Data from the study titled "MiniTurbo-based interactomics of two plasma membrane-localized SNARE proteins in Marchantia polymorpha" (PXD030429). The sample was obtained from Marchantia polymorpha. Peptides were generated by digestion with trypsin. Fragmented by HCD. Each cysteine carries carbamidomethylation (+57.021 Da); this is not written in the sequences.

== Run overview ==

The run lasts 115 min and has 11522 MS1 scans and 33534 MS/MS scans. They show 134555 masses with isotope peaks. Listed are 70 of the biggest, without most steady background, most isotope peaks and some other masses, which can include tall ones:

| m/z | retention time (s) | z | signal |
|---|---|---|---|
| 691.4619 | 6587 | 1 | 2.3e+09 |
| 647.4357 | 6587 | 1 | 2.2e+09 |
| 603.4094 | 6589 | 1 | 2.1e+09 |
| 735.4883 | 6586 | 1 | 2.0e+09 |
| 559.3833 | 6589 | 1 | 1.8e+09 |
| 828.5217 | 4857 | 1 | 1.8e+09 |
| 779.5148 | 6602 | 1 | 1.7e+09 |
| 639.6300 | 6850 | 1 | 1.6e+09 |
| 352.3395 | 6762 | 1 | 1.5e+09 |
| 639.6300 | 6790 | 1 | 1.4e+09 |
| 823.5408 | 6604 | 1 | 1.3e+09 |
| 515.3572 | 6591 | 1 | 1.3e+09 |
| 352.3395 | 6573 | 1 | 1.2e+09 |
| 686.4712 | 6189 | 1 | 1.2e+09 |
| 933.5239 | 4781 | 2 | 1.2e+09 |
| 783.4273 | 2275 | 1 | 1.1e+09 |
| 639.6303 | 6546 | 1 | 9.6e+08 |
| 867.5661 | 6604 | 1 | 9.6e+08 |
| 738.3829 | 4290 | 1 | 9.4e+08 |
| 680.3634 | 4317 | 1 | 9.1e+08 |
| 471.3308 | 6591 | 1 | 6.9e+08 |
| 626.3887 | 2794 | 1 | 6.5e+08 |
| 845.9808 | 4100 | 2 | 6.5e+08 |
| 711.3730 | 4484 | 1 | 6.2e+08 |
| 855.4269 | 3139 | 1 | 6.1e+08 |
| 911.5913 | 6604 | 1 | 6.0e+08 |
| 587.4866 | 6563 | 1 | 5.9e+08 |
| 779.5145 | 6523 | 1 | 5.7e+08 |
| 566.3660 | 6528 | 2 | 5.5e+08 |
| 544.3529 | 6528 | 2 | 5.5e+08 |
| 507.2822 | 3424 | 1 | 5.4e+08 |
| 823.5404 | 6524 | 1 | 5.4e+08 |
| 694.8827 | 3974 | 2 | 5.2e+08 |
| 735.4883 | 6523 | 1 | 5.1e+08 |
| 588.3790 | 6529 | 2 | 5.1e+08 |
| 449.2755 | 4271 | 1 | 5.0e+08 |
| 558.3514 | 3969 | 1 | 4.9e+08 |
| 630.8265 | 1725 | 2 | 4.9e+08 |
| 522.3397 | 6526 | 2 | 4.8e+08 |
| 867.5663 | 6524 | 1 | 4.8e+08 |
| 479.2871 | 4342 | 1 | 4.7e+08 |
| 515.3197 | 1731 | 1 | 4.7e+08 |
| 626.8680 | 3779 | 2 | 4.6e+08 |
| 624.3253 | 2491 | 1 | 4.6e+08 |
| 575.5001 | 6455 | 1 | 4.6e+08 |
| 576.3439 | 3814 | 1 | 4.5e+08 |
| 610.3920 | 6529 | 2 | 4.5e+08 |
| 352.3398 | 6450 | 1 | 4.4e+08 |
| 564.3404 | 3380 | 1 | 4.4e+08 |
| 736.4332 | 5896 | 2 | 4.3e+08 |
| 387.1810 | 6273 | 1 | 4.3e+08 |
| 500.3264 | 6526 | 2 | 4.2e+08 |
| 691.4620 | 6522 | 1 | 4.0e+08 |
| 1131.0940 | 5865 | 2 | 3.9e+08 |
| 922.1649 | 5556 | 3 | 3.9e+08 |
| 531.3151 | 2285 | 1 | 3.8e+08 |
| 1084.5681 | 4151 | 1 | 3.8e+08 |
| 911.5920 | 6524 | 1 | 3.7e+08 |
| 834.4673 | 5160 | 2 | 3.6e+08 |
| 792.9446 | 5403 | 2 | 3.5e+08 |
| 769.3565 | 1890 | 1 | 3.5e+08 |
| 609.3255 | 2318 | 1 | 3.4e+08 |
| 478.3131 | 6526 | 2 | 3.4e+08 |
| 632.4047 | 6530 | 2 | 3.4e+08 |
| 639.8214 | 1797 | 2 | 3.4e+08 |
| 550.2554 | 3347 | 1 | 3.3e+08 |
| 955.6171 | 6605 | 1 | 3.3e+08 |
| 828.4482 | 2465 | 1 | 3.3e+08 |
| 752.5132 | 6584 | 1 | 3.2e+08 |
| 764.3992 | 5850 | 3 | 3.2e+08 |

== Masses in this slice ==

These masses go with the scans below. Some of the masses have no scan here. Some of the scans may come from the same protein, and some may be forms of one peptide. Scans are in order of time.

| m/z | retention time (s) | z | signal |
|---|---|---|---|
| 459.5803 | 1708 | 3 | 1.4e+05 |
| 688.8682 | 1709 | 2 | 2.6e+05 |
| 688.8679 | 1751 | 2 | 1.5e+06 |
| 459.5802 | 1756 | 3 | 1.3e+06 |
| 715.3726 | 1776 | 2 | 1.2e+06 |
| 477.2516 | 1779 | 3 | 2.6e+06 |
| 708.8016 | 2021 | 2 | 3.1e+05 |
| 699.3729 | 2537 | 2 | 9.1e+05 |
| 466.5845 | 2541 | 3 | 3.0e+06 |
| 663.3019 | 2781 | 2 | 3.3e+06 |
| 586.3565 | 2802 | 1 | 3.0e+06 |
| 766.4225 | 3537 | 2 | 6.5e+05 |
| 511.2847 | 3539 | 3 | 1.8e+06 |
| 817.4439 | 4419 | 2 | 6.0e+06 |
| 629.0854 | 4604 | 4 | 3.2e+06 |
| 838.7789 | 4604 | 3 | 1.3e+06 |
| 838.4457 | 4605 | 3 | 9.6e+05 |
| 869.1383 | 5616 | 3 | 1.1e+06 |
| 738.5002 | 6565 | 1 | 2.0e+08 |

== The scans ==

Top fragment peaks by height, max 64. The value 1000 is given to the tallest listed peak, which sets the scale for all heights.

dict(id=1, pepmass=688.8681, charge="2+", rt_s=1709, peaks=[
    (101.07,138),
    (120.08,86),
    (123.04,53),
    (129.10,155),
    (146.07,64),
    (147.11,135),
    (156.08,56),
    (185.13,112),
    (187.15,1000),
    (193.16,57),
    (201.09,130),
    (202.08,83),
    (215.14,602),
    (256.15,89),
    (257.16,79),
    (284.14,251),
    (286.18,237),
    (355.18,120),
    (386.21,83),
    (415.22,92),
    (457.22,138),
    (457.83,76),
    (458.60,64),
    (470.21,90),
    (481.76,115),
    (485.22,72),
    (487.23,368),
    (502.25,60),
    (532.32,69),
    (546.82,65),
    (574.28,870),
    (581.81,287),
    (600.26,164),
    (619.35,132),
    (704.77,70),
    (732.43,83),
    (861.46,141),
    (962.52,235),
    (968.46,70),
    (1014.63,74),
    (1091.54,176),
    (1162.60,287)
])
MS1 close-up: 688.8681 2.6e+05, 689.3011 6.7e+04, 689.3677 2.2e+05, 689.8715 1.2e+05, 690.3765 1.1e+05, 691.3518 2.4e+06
Call: TLAETEISKEQK, probability 0.99
Fragment ions: 147.11: y1; 532.32: y4; 619.35: y5; 732.43: y6; 861.46: y7; 962.52: y8; 481.76: y8++; 1091.54: y9; 1162.60: y10; 581.81: y10++; 215.14: b2; 286.18: b3; 415.22: b4; 129.10: y1-H2O; 257.16: y2-H2O; 386.21: y3-H2O; 187.15: a2; 185.13: LA internal; 201.09: AE internal; 101.07: imm. Q

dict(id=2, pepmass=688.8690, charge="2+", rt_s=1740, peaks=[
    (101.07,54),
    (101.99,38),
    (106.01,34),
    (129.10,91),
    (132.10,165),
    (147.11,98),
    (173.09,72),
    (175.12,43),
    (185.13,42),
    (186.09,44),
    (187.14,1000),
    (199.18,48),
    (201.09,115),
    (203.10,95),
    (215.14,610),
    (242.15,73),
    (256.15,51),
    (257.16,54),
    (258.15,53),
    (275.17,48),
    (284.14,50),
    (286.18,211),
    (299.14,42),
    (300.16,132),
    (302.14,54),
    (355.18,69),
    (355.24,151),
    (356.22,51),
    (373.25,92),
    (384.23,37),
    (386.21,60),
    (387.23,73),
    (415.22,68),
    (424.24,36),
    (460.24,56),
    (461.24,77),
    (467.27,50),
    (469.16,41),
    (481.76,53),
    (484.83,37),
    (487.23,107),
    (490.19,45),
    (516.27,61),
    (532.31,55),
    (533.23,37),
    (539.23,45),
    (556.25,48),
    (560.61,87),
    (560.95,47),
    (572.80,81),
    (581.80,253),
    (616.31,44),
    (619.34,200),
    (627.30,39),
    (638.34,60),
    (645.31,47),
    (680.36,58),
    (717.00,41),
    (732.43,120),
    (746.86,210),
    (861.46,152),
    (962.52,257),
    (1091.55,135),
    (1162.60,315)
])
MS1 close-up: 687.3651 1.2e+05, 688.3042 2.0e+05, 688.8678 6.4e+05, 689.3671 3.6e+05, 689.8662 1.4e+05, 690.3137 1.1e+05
The same precursor as scan 1. Recurring here: scan 1's y5, y6, y7, y8, y8++, y9, y10 and y10++.
Call: TLAETEISKEQK, probability 0.99
Fragment ions: 147.11: y1; 275.17: y2; 532.31: y4; 619.34: y5; 732.43: y6; 861.46: y7; 962.52: y8; 481.76: y8++; 1091.55: y9; 1162.60: y10; 581.80: y10++; 638.34: y11++; 215.14: b2; 286.18: b3; 415.22: b4; 516.27: b5; 645.31: b6; 129.10: y1-H2O; 257.16: y2-H2O; 258.15: y2-NH3; 386.21: y3-H2O; 572.80: y10-H2O++; 627.30: b6-H2O; 187.14: a2; 387.23: a4; 680.36: prec-NH3++; 173.09: AE-CO internal; 185.13: LA internal; 201.09: AE internal; 302.14: AET internal; 101.07: imm. Q

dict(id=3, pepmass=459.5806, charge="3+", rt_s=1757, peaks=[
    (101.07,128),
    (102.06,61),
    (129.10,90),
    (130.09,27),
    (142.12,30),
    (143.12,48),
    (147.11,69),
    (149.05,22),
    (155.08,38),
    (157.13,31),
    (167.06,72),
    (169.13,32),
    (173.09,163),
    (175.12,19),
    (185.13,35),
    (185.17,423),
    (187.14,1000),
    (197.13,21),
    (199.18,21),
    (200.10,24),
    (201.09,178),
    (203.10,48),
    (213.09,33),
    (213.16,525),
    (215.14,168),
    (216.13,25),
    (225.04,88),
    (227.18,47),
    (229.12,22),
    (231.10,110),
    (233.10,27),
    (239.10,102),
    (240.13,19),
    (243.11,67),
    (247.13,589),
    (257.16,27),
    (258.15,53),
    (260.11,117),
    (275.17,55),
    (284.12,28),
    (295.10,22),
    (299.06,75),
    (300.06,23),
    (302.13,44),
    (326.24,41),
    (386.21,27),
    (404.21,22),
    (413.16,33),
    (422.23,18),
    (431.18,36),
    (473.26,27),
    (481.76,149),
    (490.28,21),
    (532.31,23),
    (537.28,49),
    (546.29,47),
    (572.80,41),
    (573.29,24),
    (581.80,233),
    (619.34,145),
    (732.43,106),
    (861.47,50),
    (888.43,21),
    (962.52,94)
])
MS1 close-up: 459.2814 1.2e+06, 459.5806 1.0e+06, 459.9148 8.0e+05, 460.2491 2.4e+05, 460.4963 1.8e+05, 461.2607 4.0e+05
Same neutral mass as scan 1, at another charge. Shared peaks include scan 1's y1, y4, y5, y6, y7, y8, y8++ and y10++.
Call: TLAETEISKEQK, probability 0.99
Fragment ions: 147.11: y1; 275.17: y2; 404.21: y3; 532.31: y4; 619.34: y5; 732.43: y6; 861.47: y7; 962.52: y8; 481.76: y8++; 546.29: y9++; 581.80: y10++; 215.14: b2; 129.10: y1-H2O; 130.09: y1-NH3; 257.16: y2-H2O; 258.15: y2-NH3; 386.21: y3-H2O; 422.23: y7-H2O++; 537.28: y9-H2O++; 572.80: y10-H2O++; 573.29: y10-NH3++; 197.13: b2-H2O; 187.14: a2; 157.13: LA-CO internal; 173.09: AE-CO internal; 185.13: LA internal; 201.09: AE internal; 203.10: ET-CO internal; 213.09: ET-H2O internal; 216.13: SK internal; 231.10: ET internal; 284.12: AET-H2O internal; 302.13: AET internal; 431.18: AETE internal; 101.07: imm. Q; 102.06: imm. E

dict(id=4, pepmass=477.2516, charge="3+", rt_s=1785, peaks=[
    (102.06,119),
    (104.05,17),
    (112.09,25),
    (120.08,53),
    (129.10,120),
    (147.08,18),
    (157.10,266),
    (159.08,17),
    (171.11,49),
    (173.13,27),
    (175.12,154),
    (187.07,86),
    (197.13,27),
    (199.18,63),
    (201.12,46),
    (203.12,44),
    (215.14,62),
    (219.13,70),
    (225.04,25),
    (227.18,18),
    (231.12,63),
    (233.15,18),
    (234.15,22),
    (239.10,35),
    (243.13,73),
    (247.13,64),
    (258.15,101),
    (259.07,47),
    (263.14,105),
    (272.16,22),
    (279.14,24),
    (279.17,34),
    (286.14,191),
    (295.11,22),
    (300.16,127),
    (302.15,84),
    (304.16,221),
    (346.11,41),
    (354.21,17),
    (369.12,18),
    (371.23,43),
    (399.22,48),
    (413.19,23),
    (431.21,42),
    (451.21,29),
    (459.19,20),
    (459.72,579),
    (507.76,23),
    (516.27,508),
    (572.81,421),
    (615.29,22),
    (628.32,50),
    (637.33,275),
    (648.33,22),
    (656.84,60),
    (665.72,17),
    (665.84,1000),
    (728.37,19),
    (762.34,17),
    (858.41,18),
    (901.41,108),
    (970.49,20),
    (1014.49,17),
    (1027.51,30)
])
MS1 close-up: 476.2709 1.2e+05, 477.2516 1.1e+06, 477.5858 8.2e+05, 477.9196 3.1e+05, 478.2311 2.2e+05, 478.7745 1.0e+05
Call: VGELIGGSQREER, probability 0.99
Fragment ions: 175.12: y1; 304.16: y2; 431.21: y7++; 459.72: y8++; 516.27: y9++; 572.81: y10++; 637.33: y11++; 665.84: y12++; 157.10: b2; 286.14: b3; 399.22: b4; 628.32: b12++; 901.41: y8-NH3; 451.21: y8-NH3++; 1014.49: y9-NH3; 507.76: y9-NH3++; 656.84: y12-H2O++; 129.10: a2; 258.15: a3; 371.23: a4; 159.08: GE-CO internal; 171.11: IG internal; 187.07: GE internal; 199.18: LI-CO internal; 215.14: EL-CO internal; 227.18: LI internal; 243.13: EL internal; 300.16: GEL internal; 102.06: imm. E; 112.09: imm. R-NH3

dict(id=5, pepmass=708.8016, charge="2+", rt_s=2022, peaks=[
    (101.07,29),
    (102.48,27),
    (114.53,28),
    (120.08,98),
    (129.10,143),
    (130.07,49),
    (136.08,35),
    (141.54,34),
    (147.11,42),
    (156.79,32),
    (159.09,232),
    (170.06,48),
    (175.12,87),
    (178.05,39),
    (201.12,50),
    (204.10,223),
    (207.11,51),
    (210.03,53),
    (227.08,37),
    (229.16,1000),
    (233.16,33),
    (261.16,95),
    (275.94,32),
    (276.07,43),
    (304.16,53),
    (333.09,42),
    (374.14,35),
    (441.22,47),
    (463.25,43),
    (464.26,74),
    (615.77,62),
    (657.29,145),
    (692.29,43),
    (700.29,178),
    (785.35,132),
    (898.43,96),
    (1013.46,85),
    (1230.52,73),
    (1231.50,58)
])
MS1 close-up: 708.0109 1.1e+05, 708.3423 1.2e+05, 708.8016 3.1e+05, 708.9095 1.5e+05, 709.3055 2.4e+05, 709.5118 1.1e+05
Call: WGCDLQSEHER, probability 0.99
Fragment ions: 175.12: y1; 304.16: y2; 441.22: y3; 657.29: y5; 785.35: y6; 898.43: y7; 1013.46: y8; 1230.52: y10; 615.77: y10++; 700.29: prec-NH3++; 333.09: GCD internal; 101.07: imm. Q; 159.09: imm. W

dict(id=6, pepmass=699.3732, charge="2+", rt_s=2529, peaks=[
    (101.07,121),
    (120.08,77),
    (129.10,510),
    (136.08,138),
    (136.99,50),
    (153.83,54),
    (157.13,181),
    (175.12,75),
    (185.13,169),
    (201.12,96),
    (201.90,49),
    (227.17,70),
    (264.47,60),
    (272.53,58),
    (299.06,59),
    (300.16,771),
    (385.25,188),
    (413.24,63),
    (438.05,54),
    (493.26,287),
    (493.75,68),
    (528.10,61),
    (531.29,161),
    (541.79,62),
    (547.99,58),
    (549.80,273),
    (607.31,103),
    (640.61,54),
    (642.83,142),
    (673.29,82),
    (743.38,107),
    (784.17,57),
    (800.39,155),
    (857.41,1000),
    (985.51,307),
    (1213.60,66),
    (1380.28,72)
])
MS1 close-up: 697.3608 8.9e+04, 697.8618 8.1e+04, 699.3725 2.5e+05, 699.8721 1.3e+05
Call: IADIKGGPDEGLGR, probability 0.99
Fragment ions: 175.12: y1; 531.29: y5; 743.38: y7; 800.39: y8; 857.41: y9; 985.51: y10; 493.26: y10++; 549.80: y11++; 607.31: y12++; 642.83: y13++; 185.13: b2; 300.16: b3; 413.24: b4; 157.13: a2; 385.25: a4

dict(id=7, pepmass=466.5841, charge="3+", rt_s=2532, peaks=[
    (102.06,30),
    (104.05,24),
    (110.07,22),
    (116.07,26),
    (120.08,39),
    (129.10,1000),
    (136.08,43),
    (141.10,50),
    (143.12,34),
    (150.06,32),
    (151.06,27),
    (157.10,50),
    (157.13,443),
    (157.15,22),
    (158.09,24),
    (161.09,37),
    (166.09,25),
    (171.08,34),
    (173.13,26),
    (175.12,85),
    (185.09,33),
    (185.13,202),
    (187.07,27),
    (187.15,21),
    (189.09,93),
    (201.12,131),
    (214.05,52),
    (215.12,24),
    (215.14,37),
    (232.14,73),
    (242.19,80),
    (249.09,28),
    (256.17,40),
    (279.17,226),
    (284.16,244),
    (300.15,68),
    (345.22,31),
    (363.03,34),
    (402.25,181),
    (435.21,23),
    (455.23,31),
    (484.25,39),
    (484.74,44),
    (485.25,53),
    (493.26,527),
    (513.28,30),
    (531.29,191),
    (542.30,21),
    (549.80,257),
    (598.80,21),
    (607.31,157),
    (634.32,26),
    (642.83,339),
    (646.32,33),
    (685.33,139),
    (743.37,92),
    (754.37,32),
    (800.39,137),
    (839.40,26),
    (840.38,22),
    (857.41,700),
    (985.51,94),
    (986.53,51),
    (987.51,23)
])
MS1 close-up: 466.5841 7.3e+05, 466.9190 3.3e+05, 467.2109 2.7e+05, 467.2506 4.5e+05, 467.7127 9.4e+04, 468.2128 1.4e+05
Same neutral mass as scan 6, in a different charge state and at about the same time. Recurring here: scan 6's y7, y8, y9, y10, y10++, y11++, y12++ and y13++.
Call: IADIKGGPDEGLGR, probability 0.99
Fragment ions: 175.12: y1; 232.14: y2; 345.22: y3; 402.25: y4; 531.29: y5; 646.32: y6; 743.37: y7; 800.39: y8; 857.41: y9; 985.51: y10; 493.26: y10++; 549.80: y11++; 607.31: y12++; 642.83: y13++; 185.13: b2; 300.15: b3; 158.09: y1-NH3; 215.12: y2-NH3; 513.28: y5-H2O; 839.40: y9-H2O; 840.38: y9-NH3; 484.25: y10-H2O++; 484.74: y10-NH3++; 598.80: y12-NH3++; 634.32: y13-NH3++; 157.13: a2; 187.07: AD internal; 242.19: IK internal; 102.06: imm. E

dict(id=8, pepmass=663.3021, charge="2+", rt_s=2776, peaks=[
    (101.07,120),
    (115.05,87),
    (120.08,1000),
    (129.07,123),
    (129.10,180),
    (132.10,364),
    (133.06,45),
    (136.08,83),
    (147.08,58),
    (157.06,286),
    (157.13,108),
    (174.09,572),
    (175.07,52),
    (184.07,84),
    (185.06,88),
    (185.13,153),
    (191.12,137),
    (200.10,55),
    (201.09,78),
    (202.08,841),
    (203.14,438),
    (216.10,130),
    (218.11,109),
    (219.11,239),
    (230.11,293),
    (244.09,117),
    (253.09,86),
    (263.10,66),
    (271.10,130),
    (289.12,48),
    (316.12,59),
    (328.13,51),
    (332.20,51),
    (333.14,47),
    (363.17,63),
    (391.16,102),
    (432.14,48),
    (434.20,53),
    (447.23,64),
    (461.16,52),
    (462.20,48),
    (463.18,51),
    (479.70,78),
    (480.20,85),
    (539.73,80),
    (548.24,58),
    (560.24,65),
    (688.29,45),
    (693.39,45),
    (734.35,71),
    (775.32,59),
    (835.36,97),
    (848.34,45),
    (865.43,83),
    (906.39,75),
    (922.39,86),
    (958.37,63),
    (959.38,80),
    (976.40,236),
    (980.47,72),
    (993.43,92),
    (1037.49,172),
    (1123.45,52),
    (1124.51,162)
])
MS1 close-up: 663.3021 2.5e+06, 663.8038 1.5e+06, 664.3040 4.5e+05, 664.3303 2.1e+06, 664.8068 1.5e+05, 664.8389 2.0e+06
Call: NSSGDGDKSQFAL, probability 0.99
Fragment ions: 132.10: y1; 203.14: y2; 693.39: y6; 865.43: y8; 980.47: y9; 1037.49: y10; 1124.51: y11; 202.08: b2; 289.12: b3; 461.16: b5; 848.34: b9; 976.40: b10; 1123.45: b11; 185.13: y2-H2O; 332.20: y3-H2O; 184.07: b2-H2O; 185.06: b2-NH3; 271.10: b3-H2O; 328.13: b4-H2O; 958.37: b10-H2O; 959.38: b10-NH3; 479.70: b10-H2O++; 174.09: a2; 147.08: SS-CO internal; 157.06: SS-H2O internal; 175.07: SS internal; 191.12: FA-CO internal; 216.10: SQ internal; 219.11: FA internal; 363.17: SQF internal; 434.20: SQFA internal; 101.07: imm. Q; 120.08: imm. F; 480.20: b10-H2O++ iso1

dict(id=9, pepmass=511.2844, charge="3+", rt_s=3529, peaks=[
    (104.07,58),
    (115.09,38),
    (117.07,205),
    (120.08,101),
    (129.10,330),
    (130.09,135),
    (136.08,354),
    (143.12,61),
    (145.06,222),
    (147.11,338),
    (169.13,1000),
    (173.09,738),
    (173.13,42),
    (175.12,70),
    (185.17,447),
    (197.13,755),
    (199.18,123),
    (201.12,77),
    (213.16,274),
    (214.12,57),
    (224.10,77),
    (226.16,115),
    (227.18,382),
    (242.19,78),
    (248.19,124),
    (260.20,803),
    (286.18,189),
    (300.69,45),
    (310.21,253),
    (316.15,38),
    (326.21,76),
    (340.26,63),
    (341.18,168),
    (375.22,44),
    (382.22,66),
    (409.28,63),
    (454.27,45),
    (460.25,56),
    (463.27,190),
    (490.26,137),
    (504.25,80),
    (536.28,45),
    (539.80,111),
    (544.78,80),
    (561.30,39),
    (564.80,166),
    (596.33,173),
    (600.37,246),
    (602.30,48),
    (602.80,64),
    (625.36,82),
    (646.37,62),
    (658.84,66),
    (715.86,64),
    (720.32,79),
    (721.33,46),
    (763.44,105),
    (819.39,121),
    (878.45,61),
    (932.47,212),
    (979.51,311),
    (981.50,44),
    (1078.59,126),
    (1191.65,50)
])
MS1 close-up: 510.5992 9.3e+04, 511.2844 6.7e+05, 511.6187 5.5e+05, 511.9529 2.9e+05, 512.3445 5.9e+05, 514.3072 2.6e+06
Call: GSPVIVTDYPKDIK, probability 0.99
Fragment ions: 147.11: y1; 260.20: y2; 375.22: y3; 600.37: y5; 300.69: y5++; 763.44: y6; 382.22: y6++; 878.45: y7; 979.51: y8; 490.26: y8++; 1078.59: y9; 539.80: y9++; 1191.65: y10; 596.33: y10++; 463.27: y12+++; 145.06: b2; 341.18: b4; 454.27: b5; 932.47: b9; 129.10: y1-H2O; 130.09: y1-NH3; 242.19: y2-H2O; 224.10: b3-H2O; 117.07: a2; 214.12: a3; 310.21: PVI internal; 316.15: VTD internal; 409.28: PVIV internal; 504.25: DYPK internal; 625.36: PVIVTD internal; 136.08: imm. Y

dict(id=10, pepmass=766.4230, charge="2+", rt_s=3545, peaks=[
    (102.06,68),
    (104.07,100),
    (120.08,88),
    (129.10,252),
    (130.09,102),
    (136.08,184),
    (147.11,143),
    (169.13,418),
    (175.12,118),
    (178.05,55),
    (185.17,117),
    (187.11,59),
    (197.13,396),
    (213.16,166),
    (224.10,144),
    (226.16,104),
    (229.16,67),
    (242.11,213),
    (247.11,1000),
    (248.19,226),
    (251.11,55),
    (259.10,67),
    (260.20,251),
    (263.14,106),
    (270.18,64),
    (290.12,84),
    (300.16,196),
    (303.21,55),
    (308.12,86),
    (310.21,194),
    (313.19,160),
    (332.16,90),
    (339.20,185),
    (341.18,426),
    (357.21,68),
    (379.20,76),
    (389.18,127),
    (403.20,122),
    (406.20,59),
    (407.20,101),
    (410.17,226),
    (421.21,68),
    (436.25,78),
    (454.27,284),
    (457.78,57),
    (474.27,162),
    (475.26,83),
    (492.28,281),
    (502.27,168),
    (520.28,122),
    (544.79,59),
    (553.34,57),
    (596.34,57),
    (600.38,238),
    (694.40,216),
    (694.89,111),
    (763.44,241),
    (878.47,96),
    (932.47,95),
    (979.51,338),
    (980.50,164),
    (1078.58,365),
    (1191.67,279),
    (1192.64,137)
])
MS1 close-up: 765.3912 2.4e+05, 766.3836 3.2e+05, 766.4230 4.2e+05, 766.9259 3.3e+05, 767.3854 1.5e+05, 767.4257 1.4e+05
The same neutral mass as scan 9, at another charge and at about the same time. The peaks in common include that scan's y2, y5, y6, y7, y8, y9, y10 and y10++.
Call: GSPVIVTDYPKDIK, probability 0.99
Fragment ions: 147.11: y1; 260.20: y2; 600.38: y5; 763.44: y6; 878.47: y7; 979.51: y8; 1078.58: y9; 1191.67: y10; 596.34: y10++; 694.40: y12++; 242.11: b3; 341.18: b4; 454.27: b5; 553.34: b6; 932.47: b9; 129.10: y1-H2O; 130.09: y1-NH3; 357.21: y3-H2O; 224.10: b3-H2O; 436.25: b5-H2O; 313.19: a4; 310.21: PVI internal; 136.08: imm. Y

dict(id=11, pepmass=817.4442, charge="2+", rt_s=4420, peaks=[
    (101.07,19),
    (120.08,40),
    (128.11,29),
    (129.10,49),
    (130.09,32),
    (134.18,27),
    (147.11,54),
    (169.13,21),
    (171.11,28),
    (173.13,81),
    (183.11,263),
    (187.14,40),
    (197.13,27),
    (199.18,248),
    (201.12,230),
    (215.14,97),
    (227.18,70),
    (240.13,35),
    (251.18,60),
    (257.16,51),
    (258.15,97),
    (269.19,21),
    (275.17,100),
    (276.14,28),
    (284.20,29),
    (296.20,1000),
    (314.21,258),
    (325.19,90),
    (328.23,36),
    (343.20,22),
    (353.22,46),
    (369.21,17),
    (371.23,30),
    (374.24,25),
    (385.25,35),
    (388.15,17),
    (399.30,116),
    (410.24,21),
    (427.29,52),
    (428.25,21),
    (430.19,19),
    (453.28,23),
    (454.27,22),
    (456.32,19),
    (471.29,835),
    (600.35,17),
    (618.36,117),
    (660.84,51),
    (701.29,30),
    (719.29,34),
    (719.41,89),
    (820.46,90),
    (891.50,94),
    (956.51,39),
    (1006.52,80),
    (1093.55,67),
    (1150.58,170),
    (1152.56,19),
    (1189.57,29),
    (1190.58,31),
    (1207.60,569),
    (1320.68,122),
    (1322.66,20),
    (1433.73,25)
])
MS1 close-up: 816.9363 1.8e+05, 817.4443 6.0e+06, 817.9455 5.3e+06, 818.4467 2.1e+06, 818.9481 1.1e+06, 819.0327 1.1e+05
Call: VTLIGGSDATTFPVQK, probability 0.99
Fragment ions: 147.11: y1; 275.17: y2; 374.24: y3; 471.29: y4; 618.36: y5; 719.41: y6; 820.46: y7; 891.50: y8; 1006.52: y9; 1093.55: y10; 1150.58: y11; 1207.60: y12; 1320.68: y13; 660.84: y13++; 201.12: b2; 314.21: b3; 427.29: b4; 129.10: y1-H2O; 130.09: y1-NH3; 257.16: y2-H2O; 258.15: y2-NH3; 453.28: y4-H2O; 454.27: y4-NH3; 183.11: b2-H2O; 296.20: b3-H2O; 173.13: a2; 399.30: a4; 169.13: PV-CO internal; 171.11: IG internal; 187.14: TL-CO internal; 197.13: PV internal; 199.18: LI-CO internal; 215.14: TL internal; 227.18: LI internal; 284.20: LIG internal; 325.19: PVQ internal; 328.23: TLI internal; 385.25: TLIG internal; 101.07: imm. Q; 120.08: imm. F

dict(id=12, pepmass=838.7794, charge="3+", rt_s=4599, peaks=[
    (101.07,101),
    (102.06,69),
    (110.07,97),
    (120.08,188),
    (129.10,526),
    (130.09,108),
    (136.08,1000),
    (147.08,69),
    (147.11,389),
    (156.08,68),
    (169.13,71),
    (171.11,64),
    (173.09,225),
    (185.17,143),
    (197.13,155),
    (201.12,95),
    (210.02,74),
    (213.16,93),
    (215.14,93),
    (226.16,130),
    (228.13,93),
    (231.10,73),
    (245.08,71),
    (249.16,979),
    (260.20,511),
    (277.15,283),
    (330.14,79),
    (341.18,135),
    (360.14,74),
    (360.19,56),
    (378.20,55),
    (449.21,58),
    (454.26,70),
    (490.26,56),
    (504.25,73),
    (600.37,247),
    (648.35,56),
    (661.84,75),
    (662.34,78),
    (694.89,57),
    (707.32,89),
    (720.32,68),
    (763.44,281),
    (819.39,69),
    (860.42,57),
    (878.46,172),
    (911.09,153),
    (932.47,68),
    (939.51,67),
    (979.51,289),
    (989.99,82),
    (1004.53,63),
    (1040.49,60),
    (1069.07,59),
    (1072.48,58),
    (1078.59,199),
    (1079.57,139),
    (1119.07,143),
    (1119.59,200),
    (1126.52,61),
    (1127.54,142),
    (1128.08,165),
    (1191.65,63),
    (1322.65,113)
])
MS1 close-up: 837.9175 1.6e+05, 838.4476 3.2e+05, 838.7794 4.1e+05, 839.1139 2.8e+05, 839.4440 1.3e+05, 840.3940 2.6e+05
Call: YLTEEAFKGSPVIVTDYPKDIK picked at isotope +1, probability 0.99
Fragment ions: 147.11: y1; 260.20: y2; 600.37: y5; 763.44: y6; 878.46: y7; 979.51: y8; 490.26: y8++; 1078.59: y9; 1191.65: y10; 939.51: y17++; 1119.07: y20++; 277.15: b2; 378.20: b3; 707.32: b6; 1322.65: b12; 661.84: b12++; 129.10: y1-H2O; 130.09: y1-NH3; 360.19: b3-H2O; 249.16: a2; 169.13: PV-CO internal; 185.17: VI-CO internal; 197.13: PV internal; 201.12: VT internal; 213.16: VI internal; 215.14: LT internal; 226.16: PK internal; 231.10: TE internal; 341.18: PKD internal; 360.14: TEE internal; 454.26: PKDI internal; 504.25: DYPK internal; 102.06: imm. E; 120.08: imm. F; 136.08: imm. Y; 662.34: b12++ iso1

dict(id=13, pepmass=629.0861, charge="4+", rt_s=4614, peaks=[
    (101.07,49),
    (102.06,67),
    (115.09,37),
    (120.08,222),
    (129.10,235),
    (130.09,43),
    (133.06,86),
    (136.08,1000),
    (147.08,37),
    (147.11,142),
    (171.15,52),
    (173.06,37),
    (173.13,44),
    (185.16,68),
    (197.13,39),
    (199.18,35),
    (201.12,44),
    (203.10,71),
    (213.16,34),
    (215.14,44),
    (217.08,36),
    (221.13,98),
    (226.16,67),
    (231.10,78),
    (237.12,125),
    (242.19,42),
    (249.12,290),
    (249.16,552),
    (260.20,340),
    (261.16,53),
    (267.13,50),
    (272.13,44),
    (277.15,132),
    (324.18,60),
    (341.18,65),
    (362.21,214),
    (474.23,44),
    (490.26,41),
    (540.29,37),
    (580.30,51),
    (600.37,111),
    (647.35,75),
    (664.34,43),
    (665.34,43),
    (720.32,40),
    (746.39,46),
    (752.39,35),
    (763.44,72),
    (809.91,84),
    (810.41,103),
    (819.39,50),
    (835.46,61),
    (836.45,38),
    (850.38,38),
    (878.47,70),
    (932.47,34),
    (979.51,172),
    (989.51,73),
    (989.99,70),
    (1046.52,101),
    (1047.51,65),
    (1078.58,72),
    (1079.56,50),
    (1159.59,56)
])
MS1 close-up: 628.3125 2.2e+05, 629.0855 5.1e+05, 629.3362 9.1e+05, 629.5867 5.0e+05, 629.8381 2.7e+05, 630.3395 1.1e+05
Against scan 10, this peptide measures about 981.48 Da heavier. Recurring here: scan 10's y1, y2, y5, y6, y7, y8 and y9.
Call: YLTEEAFKGSPVIVTDYPKDIK, probability 0.90
Fragment ions: 147.11: y1; 260.20: y2; 600.37: y5; 763.44: y6; 878.47: y7; 979.51: y8; 490.26: y8++; 1078.58: y9; 746.39: y20+++; 277.15: b2; 129.10: y1-H2O; 130.09: y1-NH3; 242.19: y2-H2O; 809.91: b15-NH3++; 249.16: a2; 173.13: VT-CO internal; 185.16: VI-CO internal; 197.13: PV internal; 201.12: VT internal; 203.10: TE-CO internal; 213.16: VI internal; 215.14: LT internal; 217.08: TD internal; 226.16: PK internal; 231.10: TE internal; 341.18: PKD internal; 102.06: imm. E; 120.08: imm. F; 136.08: imm. Y; 810.41: b15-NH3++ iso1

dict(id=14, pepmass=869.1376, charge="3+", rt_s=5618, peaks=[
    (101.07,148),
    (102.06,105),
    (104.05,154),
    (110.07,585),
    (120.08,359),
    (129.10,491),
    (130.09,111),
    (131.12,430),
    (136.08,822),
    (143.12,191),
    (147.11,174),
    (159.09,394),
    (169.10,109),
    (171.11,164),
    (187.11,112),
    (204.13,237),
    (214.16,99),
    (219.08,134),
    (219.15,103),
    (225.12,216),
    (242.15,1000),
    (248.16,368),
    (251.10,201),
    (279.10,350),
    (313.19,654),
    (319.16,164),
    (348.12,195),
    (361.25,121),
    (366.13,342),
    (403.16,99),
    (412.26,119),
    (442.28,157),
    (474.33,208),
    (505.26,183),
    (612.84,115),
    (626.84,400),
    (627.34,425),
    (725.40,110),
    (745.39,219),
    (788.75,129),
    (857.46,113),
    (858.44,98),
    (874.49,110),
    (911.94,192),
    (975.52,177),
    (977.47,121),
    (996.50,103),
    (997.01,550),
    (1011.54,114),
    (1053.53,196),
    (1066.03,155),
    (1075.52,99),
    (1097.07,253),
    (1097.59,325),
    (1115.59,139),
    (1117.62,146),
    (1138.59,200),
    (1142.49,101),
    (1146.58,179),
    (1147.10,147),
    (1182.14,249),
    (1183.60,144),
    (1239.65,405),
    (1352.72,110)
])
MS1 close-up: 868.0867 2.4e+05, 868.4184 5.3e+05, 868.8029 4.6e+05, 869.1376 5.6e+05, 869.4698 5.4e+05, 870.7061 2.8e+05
Call: LQAVAEKDFIHITYTDAVDLLTK picked at isotope +1, probability 0.99
Fragment ions: 147.11: y1; 248.16: y2; 361.25: y3; 474.33: y4; 874.49: y8; 975.52: y9; 1138.59: y10; 1239.65: y11; 1352.72: y12; 745.39: y13++; 1097.07: y19++; 1182.14: y21++; 242.15: b2; 313.19: b3; 412.26: b4; 1115.59: b10; 626.84: b11++; 1066.03: b19++; 129.10: y1-H2O; 130.09: y1-NH3; 857.46: y8-NH3; 225.12: b2-NH3; 1097.59: b10-H2O; 725.40: b13-NH3++; 214.16: a2; 143.12: AV-CO internal; 171.11: AV internal; 101.07: imm. Q; 102.06: imm. E; 110.07: imm. H; 120.08: imm. F; 136.08: imm. Y; 627.34: b11++ iso1

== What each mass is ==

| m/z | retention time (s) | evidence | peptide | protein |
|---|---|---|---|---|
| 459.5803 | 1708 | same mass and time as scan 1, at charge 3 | TLAETEISKEQK | asparagine--tRNA ligase (A0AAF6BS79) |
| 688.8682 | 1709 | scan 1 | TLAETEISKEQK | asparagine--tRNA ligase (A0AAF6BS79) |
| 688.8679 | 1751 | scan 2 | TLAETEISKEQK | asparagine--tRNA ligase (A0AAF6BS79) |
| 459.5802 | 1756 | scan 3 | TLAETEISKEQK | asparagine--tRNA ligase (A0AAF6BS79) |
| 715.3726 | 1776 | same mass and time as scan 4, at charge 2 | VGELIGGSQREER | asparagine--tRNA ligase (A0AAF6BS79) |
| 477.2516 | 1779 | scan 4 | VGELIGGSQREER | asparagine--tRNA ligase (A0AAF6BS79) |
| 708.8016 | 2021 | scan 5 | WGCDLQSEHER | asparagine--tRNA ligase (A0AAF6BS79) |
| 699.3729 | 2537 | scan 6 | IADIKGGPDEGLGR | asparagine--tRNA ligase (A0AAF6BS79) |
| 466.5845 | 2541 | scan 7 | IADIKGGPDEGLGR | asparagine--tRNA ligase (A0AAF6BS79) |
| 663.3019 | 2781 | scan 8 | NSSGDGDKSQFAL | asparagine--tRNA ligase (A0AAF6BS79) |
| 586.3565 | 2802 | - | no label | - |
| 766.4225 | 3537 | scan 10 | GSPVIVTDYPKDIK | asparagine--tRNA ligase (A0AAF6BS79) |
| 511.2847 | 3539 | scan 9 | GSPVIVTDYPKDIK | asparagine--tRNA ligase (A0AAF6BS79) |
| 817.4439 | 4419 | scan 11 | VTLIGGSDATTFPVQK | asparagine--tRNA ligase (A0AAF6BS79) |
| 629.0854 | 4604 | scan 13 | YLTEEAFKGSPVIVTDYPKDIK | asparagine--tRNA ligase (A0AAF6BS79) |
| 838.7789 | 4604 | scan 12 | YLTEEAFKGSPVIVTDYPKDIK picked at isotope +1 | asparagine--tRNA ligase (A0AAF6BS79) |
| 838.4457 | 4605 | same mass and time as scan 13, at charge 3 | YLTEEAFKGSPVIVTDYPKDIK | asparagine--tRNA ligase (A0AAF6BS79) |
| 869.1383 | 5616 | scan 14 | LQAVAEKDFIHITYTDAVDLLTK picked at isotope +1 | asparagine--tRNA ligase (A0AAF6BS79) |
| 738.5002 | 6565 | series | likely a PEG-type polymer or detergent, one of a series with steps of C2H4O | - |

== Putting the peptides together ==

- Scans 1, 2, 3, 4, 5, 6, 7, 8, 9, 10, 11, 12, 13 and 14: 9 peptides of asparagine--tRNA ligase (Mp_6g15140, A0AAF6BS79). These scans cover residues 127-151, 162-175, 257-272, 469-491, 502-534 and 557-569 of its 636 residues.